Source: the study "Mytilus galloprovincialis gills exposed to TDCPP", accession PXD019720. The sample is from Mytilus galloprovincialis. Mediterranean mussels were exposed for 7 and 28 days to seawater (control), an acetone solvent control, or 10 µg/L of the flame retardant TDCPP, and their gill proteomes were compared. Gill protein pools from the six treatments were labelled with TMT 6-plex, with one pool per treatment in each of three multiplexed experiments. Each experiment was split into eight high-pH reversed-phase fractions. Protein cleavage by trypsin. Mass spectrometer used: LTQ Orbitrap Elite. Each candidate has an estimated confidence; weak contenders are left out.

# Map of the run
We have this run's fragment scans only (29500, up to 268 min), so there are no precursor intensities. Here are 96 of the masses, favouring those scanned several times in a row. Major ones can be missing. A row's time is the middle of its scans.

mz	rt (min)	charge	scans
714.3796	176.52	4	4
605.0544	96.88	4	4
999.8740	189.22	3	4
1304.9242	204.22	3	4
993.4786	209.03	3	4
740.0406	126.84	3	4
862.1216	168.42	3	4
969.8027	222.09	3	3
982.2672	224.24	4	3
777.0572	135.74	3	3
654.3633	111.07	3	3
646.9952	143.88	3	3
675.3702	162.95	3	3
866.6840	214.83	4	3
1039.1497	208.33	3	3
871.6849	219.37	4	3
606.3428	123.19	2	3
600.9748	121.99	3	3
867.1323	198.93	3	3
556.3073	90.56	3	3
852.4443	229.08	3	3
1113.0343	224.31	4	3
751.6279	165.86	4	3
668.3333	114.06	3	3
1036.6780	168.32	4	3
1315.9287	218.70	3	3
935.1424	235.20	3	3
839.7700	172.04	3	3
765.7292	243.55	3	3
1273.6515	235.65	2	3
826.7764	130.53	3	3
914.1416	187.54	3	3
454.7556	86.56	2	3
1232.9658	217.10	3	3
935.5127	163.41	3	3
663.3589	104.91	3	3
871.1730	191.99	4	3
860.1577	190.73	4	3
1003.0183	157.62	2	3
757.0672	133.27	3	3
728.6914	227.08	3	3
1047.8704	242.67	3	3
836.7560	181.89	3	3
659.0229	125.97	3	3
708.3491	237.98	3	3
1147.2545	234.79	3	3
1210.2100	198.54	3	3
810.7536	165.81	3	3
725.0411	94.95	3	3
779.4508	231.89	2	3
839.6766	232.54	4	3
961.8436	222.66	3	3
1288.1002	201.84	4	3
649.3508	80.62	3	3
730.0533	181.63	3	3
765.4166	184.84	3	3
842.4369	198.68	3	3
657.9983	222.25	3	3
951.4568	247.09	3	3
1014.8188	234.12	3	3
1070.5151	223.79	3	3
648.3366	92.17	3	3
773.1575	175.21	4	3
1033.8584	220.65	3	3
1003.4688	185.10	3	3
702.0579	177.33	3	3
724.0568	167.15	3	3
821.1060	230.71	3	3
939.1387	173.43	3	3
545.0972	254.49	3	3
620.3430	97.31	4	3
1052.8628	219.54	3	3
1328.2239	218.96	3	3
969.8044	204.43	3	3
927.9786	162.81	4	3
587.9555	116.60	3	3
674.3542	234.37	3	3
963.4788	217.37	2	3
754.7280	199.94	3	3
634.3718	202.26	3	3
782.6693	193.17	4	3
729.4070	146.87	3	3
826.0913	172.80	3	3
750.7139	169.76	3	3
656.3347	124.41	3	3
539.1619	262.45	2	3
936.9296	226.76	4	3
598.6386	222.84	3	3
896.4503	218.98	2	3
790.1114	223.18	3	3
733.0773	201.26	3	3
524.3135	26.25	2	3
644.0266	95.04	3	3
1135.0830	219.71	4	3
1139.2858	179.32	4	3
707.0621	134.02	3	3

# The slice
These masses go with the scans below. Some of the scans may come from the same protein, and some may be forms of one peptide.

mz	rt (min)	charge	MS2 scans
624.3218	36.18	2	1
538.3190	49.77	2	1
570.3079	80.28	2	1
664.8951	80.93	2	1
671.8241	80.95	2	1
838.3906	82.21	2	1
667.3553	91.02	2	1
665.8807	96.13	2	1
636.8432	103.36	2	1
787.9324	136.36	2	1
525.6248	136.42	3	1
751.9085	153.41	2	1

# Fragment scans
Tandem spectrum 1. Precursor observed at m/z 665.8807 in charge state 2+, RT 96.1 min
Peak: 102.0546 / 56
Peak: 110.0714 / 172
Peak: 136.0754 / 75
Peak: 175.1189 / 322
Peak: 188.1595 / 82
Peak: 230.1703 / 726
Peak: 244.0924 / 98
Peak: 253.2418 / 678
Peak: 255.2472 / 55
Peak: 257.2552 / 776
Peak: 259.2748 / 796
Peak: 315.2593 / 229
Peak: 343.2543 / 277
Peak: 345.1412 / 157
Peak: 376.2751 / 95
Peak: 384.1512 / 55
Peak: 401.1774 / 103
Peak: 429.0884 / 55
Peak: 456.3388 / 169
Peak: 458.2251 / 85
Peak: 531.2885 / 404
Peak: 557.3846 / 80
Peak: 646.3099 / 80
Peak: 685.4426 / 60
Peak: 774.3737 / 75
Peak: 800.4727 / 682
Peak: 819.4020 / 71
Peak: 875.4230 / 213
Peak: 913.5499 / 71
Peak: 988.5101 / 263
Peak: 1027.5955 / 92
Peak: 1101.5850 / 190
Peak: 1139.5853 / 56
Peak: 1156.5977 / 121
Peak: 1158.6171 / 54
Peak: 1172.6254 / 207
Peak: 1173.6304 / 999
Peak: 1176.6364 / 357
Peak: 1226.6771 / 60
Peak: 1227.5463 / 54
Match: [TMT6plex]-LITQDINER
Reliability: 99%
Source protein: Dystonin (MGAL_10B005240, A0A8B6H9N8)
Interpreted peaks: 102.0546 [imm E] | 175.1189 [y1] | 230.1703 [tag ion] | 315.2593 [a1] | 343.2543 [b1] | 345.1412 [internal TQD] | 401.1774 [y3-NH3] | 456.3388 [b2] | 458.2251 [internal ITQD] | 531.2885 [y4] | 557.3846 [b3] | 646.3099 [y5] | 685.4426 [b4] | 774.3737 [y6] | 800.4727 [b5] | 875.4230 [y7] | 913.5499 [b6] | 988.5101 [y8] | 1027.5955 [b7]

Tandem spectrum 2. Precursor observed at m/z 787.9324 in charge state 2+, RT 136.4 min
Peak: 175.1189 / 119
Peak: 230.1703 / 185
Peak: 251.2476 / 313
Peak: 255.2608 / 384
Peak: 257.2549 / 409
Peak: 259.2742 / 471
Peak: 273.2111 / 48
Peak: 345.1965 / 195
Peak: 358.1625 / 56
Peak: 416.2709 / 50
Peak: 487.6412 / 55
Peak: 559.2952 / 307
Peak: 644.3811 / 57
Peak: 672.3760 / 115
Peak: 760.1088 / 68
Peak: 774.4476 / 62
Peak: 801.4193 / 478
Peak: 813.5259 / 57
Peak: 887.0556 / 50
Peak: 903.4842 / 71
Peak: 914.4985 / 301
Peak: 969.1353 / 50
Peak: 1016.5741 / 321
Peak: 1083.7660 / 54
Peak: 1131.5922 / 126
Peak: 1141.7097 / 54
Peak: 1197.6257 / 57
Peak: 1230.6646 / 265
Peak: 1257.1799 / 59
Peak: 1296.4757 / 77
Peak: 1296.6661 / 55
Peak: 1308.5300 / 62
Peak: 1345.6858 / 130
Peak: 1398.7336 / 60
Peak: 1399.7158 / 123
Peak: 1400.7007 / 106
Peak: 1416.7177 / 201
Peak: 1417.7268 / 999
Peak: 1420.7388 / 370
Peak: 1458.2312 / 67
Match: [TMT6plex]-DVDIEIITSGQR
Reliability: 99%
Source protein: Heparan sulfate proteoglycan 2 (Perlecan) (MGAL_10B082162, A0A8B6H9R0)
Interpreted peaks: 175.1189 [y1] | 230.1703 [tag ion] | 345.1965 [b1] | 358.1625 [internal DIE] | 416.2709 [a2] | 559.2952 [b3] | 644.3811 [a4] | 672.3760 [b4] | 774.4476 [y7] | 801.4193 [b5] | 903.4842 [y8] | 914.4985 [b6] | 1016.5741 [y9] | 1131.5922 [y10] | 1230.6646 [y11]

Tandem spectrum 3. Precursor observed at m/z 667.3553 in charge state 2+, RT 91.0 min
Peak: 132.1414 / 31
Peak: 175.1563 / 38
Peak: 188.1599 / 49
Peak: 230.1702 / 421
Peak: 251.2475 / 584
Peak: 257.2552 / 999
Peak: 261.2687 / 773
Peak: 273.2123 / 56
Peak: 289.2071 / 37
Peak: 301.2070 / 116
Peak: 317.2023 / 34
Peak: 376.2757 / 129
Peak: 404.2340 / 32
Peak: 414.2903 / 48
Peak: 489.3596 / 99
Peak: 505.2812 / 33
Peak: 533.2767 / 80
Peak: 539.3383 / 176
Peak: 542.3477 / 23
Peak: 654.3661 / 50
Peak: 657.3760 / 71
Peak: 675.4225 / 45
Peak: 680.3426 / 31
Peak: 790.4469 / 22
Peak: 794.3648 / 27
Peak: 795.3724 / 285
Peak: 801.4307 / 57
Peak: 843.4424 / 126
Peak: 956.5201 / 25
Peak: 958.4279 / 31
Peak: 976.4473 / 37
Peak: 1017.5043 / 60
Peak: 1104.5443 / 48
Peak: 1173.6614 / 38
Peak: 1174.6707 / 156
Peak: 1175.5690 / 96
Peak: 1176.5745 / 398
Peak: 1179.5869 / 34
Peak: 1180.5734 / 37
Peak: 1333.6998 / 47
Match: [TMT6plex]-SSEFDYK[TMT6plex]
Reliability: 99%
Source protein: Uncharacterized protein (AM593_06111, A0A3L5TR23)
Interpreted peaks: 230.1702 [tag ion] | 289.2071 [a1] | 317.2023 [b1] | 376.2757 [y1] | 404.2340 [b2] | 505.2812 [a3] | 533.2767 [b3] | 539.3383 [y2] | 654.3661 [y3] | 680.3426 [b4] | 795.3724 [b5] | 801.4307 [y4] | 958.4279 [b6] | 1017.5043 [y6] | 1333.6998 [prec]

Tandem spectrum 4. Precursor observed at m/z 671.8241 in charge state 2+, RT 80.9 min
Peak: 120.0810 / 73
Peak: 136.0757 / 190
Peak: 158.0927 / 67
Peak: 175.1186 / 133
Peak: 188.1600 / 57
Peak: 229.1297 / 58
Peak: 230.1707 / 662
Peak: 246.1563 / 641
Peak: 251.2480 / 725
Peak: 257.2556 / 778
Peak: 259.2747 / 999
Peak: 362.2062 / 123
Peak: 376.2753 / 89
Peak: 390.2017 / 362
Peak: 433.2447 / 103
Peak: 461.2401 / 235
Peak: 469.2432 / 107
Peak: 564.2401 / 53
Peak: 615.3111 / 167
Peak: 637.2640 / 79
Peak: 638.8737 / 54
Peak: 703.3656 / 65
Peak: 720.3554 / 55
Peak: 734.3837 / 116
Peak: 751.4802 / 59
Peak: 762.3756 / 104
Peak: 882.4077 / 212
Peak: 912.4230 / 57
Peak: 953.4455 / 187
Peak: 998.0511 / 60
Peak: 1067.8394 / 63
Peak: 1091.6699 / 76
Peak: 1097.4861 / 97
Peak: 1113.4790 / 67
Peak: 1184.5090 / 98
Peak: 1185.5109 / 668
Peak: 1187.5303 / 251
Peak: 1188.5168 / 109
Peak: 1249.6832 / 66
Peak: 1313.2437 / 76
Match: [TMT6plex]-C[Carbamidomethyl]APGFYGDAR
Reliability: 99%
Source protein: Heparan sulfate proteoglycan 2 (Perlecan) (MGAL_10B082162, A0A8B6H9R0)
Interpreted peaks: 120.0810 [imm F] | 136.0757 [imm Y] | 158.0927 [y1-NH3] | 175.1186 [y1] | 229.1297 [y2-NH3] | 230.1707 [tag ion] | 246.1563 [y2] | 362.2062 [a1] | 390.2017 [b1] | 433.2447 [a2] | 461.2401 [b2] | 564.2401 [y5-NH3] | 615.3111 [b4] | 637.2640 [internal PGFYGD] | 734.3837 [a5] | 762.3756 [b5] | 882.4077 [y8] | 953.4455 [y9] | 1097.4861 [b8]

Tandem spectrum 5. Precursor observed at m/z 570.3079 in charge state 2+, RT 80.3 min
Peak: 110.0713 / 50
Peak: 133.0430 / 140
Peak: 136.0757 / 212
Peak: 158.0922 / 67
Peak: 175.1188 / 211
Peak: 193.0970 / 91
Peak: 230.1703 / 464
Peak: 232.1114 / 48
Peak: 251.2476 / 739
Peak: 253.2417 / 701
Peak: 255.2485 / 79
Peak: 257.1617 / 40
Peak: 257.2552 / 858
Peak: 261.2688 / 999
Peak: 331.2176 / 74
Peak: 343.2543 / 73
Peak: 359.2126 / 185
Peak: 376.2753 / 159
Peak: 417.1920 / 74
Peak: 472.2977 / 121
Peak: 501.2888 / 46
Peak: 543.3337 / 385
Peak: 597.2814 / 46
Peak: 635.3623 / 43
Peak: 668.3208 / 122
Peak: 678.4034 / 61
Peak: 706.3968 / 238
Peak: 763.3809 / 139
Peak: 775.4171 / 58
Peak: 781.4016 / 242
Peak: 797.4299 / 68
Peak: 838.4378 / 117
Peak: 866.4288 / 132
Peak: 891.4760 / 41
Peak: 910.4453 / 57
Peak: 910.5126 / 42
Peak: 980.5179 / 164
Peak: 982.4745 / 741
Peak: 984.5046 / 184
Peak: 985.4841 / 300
Match: [TMT6plex]-EIAYC[Carbamidomethyl]VR
Reliability: 99%
Source protein: Uroporphyrinogen decarboxylase (MGAL_10B079803, A0A8B6GKB3)
Interpreted peaks: 133.0430 [imm C(cam)] | 136.0757 [imm Y] | 158.0922 [y1-NH3] | 175.1188 [y1] | 230.1703 [tag ion] | 257.1617 [y2-NH3] | 331.2176 [a1] | 359.2126 [b1] | 417.1920 [y3-NH3] | 472.2977 [b2] | 543.3337 [b3] | 597.2814 [y4] | 668.3208 [y5] | 678.4034 [a4] | 706.3968 [b4] | 781.4016 [y6] | 838.4378 [a5] | 866.4288 [b5]

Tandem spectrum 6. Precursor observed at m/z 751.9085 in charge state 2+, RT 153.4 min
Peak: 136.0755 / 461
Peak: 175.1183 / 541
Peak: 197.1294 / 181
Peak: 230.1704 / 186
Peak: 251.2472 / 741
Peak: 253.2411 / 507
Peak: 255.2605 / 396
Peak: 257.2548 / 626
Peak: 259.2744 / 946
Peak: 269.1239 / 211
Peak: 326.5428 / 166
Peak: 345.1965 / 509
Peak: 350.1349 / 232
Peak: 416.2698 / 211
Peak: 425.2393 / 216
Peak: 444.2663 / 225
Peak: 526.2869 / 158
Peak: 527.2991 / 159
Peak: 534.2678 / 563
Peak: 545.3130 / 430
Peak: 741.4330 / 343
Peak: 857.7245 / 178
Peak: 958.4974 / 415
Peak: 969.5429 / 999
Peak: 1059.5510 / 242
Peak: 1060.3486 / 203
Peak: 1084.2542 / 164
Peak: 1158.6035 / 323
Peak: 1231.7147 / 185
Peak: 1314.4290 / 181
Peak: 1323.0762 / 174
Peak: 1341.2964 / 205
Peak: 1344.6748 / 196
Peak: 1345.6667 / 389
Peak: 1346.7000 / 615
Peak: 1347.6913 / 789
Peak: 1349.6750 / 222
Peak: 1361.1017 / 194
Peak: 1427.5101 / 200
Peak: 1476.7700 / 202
Match: [TMT6plex]-DVTPVLDMVER
Reliability: 99%
Source protein: Ig-like domain-containing protein (MGAL_10B014430, A0A8B6GQQ8)
Interpreted peaks: 175.1183 [y1] | 230.1704 [tag ion] | 345.1965 [b1] | 416.2698 [a2] | 425.2393 [internal PVLD] | 444.2663 [b2] | 527.2991 [b3-H2O] | 534.2678 [y4] | 545.3130 [b3] | 741.4330 [b5] | 958.4974 [y8] | 969.5429 [b7] | 1059.5510 [y9] | 1158.6035 [y10]

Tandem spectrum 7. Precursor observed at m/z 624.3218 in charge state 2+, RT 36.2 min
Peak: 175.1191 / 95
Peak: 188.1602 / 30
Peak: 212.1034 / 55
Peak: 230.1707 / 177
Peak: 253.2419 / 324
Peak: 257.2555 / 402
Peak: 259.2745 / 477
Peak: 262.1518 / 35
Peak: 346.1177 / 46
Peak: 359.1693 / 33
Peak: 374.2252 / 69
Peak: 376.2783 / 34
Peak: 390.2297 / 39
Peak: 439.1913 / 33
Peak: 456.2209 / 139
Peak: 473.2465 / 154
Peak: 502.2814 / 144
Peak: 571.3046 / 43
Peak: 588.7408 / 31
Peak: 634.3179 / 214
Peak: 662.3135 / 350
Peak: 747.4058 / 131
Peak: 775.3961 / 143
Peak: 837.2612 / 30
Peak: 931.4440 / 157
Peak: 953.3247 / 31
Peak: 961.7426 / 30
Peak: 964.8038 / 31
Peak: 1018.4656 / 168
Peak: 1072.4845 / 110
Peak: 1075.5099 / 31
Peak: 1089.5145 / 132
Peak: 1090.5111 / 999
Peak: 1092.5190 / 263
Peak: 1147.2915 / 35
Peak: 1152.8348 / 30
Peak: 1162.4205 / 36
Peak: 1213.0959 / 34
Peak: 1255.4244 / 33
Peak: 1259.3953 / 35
Match: [TMT6plex]-SGQC[Carbamidomethyl]IPNSR
Reliability: 99%
Source protein: Heparan sulfate proteoglycan 2 (Perlecan) (MGAL_10B082162, A0A8B6H9R0)
Interpreted peaks: 175.1191 [y1] | 230.1707 [tag ion] | 262.1518 [y2] | 346.1177 [internal GQC[Carbamidomethyl]] | 359.1693 [y3-NH3] | 374.2252 [b2] | 456.2209 [y4-NH3] | 473.2465 [y4] | 502.2814 [b3] | 634.3179 [a4] | 662.3135 [b4] | 747.4058 [a5] | 775.3961 [b5] | 931.4440 [y8]

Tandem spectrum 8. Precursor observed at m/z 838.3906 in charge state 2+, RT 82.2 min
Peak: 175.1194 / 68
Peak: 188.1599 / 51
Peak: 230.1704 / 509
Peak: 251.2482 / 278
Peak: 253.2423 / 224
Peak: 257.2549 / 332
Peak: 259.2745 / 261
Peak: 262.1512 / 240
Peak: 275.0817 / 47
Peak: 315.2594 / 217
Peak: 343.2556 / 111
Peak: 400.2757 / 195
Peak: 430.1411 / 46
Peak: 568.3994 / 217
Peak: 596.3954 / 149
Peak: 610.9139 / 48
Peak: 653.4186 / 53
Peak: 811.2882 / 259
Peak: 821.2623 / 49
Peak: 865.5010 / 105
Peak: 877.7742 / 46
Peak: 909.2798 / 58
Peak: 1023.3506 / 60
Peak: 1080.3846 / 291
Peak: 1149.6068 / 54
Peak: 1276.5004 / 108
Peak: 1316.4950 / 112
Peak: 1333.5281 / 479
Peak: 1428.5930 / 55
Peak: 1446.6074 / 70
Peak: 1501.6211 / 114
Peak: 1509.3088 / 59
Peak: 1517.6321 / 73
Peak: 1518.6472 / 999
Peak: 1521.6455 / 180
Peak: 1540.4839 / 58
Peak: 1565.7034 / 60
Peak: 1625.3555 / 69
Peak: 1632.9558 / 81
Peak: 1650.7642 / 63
Match: [TMT6plex]-IGPVGPDC[Carbamidomethyl]NC[Carbamidomethyl]DSR
Reliability: 99%
Source protein: Heparan sulfate proteoglycan 2 (Perlecan) (MGAL_10B082162, A0A8B6H9R0)
Interpreted peaks: 175.1194 [y1] | 230.1704 [tag ion] | 262.1512 [y2] | 315.2594 [a1] | 343.2556 [b1] | 400.2757 [b2] | 430.1411 [internal GPDC[Carbamidomethyl]] | 568.3994 [a4] | 596.3954 [b4] | 653.4186 [b5] | 811.2882 [y6] | 865.5010 [b7] | 909.2798 [y7-NH3] | 1023.3506 [y8] | 1080.3846 [y9] | 1276.5004 [y11] | 1316.4950 [y12-NH3] | 1333.5281 [y12]

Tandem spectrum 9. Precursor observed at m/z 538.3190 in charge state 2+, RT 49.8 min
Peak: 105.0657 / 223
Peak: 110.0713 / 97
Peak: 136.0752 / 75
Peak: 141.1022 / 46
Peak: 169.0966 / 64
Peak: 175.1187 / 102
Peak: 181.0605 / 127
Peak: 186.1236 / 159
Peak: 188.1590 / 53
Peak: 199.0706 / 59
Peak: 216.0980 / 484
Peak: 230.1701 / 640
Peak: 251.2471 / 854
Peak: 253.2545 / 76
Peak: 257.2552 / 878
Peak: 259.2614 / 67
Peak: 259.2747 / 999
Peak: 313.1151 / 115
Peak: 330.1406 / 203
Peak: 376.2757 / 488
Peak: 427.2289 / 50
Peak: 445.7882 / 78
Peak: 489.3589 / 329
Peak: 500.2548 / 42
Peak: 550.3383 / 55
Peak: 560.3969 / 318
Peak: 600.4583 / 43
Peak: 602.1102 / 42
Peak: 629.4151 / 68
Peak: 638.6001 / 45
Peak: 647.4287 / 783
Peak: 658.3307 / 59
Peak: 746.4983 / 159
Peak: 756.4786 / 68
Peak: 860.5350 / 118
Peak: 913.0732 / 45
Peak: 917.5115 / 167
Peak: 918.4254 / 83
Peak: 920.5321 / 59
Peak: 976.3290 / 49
Match: SQNVSALK[TMT6plex]
Reliability: 99%
Source protein: Dynein regulatory complex subunit 4 (MGAL_10B047056, A0A8B6FMQ5)
Interpreted peaks: 199.0706 [b2-NH3] | 216.0980 [b2] | 230.1701 [tag ion] | 313.1151 [b3-NH3] | 330.1406 [b3] | 376.2757 [y1] | 489.3589 [y2] | 560.3969 [y3] | 629.4151 [y4-H2O] | 647.4287 [y4] | 746.4983 [y5] | 860.5350 [y6]

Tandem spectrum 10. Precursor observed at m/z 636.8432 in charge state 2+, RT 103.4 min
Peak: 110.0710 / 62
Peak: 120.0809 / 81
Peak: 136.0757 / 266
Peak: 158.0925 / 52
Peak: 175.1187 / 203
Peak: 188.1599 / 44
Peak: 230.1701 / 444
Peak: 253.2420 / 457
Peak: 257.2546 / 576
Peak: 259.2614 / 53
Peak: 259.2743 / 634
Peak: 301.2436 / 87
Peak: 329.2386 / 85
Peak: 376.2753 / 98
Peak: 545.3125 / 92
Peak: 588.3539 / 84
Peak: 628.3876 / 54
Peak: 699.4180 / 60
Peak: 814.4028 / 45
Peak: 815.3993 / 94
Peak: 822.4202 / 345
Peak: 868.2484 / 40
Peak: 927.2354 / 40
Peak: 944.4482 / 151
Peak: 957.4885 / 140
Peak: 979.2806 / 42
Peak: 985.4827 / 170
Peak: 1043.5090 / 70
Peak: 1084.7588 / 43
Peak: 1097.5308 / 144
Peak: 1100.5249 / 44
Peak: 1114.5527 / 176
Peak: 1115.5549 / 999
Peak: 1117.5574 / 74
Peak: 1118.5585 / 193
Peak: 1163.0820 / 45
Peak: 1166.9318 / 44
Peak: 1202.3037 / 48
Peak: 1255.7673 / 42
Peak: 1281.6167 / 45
Match: [TMT6plex]-VESYGGYLR
Reliability: 99%
Source protein: Heparan sulfate proteoglycan 2 (Perlecan) (MGAL_10B082162, A0A8B6H9R0)
Interpreted peaks: 136.0757 [imm Y] | 158.0925 [y1-NH3] | 175.1187 [y1] | 230.1701 [tag ion] | 301.2436 [a1] | 329.2386 [b1] | 545.3125 [b3] | 815.3993 [y7] | 822.4202 [b6] | 944.4482 [y8] | 957.4885 [a7] | 985.4827 [b7]

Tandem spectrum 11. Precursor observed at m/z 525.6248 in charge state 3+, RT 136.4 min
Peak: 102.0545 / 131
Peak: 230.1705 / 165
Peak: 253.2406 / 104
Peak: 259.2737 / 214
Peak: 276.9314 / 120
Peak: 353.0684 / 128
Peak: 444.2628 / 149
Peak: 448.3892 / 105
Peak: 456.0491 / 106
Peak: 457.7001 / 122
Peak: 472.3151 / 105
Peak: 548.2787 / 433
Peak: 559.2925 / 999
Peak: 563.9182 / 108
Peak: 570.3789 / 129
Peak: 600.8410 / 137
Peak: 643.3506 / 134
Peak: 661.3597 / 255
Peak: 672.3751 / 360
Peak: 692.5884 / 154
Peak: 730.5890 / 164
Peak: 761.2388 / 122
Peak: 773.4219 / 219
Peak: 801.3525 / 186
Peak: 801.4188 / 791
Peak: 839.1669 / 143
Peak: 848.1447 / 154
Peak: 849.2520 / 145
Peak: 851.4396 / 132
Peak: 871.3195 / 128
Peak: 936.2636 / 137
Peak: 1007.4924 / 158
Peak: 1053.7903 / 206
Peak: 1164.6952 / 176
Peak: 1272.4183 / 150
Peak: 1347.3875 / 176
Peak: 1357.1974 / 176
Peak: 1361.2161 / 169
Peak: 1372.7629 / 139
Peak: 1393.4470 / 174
Same neutral mass as scan 2, at another charge and at about the same time. The peaks in common include scan 2's b3, b4 and b5.
Match: [TMT6plex]-DVDIEIITSGQR
Reliability: 99%
Source protein: Heparan sulfate proteoglycan 2 (Perlecan) (MGAL_10B082162, A0A8B6H9R0)
Interpreted peaks: 102.0545 [imm E] | 230.1705 [tag ion] | 444.2628 [b2] | 548.2787 [y5] | 559.2925 [b3] | 643.3506 [y6-H2O] | 661.3597 [y6] | 672.3751 [b4] | 773.4219 [a5] | 801.4188 [b5]

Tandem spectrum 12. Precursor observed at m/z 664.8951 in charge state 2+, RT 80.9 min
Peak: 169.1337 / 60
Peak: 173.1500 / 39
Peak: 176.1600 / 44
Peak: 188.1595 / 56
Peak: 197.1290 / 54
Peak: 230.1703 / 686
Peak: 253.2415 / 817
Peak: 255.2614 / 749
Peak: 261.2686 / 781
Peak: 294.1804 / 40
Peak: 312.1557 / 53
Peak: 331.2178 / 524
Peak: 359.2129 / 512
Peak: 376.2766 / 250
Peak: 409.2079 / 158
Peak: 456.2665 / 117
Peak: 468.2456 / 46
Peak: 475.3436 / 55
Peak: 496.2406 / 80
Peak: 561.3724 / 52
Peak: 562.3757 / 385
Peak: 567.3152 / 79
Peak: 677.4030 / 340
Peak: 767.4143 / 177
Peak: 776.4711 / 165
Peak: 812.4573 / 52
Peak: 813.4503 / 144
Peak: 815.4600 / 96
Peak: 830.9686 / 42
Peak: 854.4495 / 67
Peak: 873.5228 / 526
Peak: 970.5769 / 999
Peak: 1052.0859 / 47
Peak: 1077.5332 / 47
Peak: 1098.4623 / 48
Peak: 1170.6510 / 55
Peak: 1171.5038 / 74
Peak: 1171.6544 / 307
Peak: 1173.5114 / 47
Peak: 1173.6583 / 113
Match: [TMT6plex]-EPPVDSVK[TMT6plex]
Reliability: 99%
Source protein: Dynein intermediate chain 1, axonemal (MGAL_10B006669, A0A8B6GJK9)
Interpreted peaks: 169.1337 [internal PV-CO] | 197.1290 [internal PV] | 230.1703 [tag ion] | 294.1804 [internal PPV] | 312.1557 [internal PVD] | 331.2178 [a1] | 359.2129 [b1] | 376.2766 [y1] | 409.2079 [internal PPVD] | 456.2665 [b2] | 475.3436 [y2] | 496.2406 [internal PPVDS] | 562.3757 [y3] | 677.4030 [y4] | 767.4143 [b5] | 776.4711 [y5] | 854.4495 [b6] | 873.5228 [y6] | 970.5769 [y7]

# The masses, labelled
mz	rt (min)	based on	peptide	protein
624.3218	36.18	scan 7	[TMT6plex]-SGQC[Carbamidomethyl]IPNSR	Heparan sulfate proteoglycan 2 (Perlecan) (A0A8B6H9R0)
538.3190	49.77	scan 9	SQNVSALK[TMT6plex]	Dynein regulatory complex subunit 4 (A0A8B6FMQ5)
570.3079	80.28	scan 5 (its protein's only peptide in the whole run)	[TMT6plex]-EIAYC[Carbamidomethyl]VR	Uroporphyrinogen decarboxylase (A0A8B6GKB3) (rests on one peptide)
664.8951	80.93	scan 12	[TMT6plex]-EPPVDSVK[TMT6plex]	Dynein intermediate chain 1, axonemal (A0A8B6GJK9)
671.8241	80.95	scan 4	[TMT6plex]-C[Carbamidomethyl]APGFYGDAR	Heparan sulfate proteoglycan 2 (Perlecan) (A0A8B6H9R0)
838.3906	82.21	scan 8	[TMT6plex]-IGPVGPDC[Carbamidomethyl]NC[Carbamidomethyl]DSR	Heparan sulfate proteoglycan 2 (Perlecan) (A0A8B6H9R0)
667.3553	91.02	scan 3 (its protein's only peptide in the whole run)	[TMT6plex]-SSEFDYK[TMT6plex]	Uncharacterized protein (A0A3L5TR23) (rests on one peptide)
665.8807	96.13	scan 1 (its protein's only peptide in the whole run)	[TMT6plex]-LITQDINER	Dystonin (A0A8B6H9N8) (rests on one peptide)
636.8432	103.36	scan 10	[TMT6plex]-VESYGGYLR	Heparan sulfate proteoglycan 2 (Perlecan) (A0A8B6H9R0)
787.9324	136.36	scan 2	[TMT6plex]-DVDIEIITSGQR	Heparan sulfate proteoglycan 2 (Perlecan) (A0A8B6H9R0)
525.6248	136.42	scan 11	[TMT6plex]-DVDIEIITSGQR	Heparan sulfate proteoglycan 2 (Perlecan) (A0A8B6H9R0)
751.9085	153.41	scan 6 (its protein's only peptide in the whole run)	[TMT6plex]-DVTPVLDMVER	Ig-like domain-containing protein (A0A8B6GQQ8) (rests on one peptide)

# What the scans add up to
- Scans 2, 4, 7, 8, 10 and 11: 5 peptides of Heparan sulfate proteoglycan 2 (Perlecan) (MGAL_10B082162, A0A8B6H9R0). These scans cover residues 531-539, 1852-1861, 1928-1940, 2070-2078 and 2095-2106 of its 2284 residues.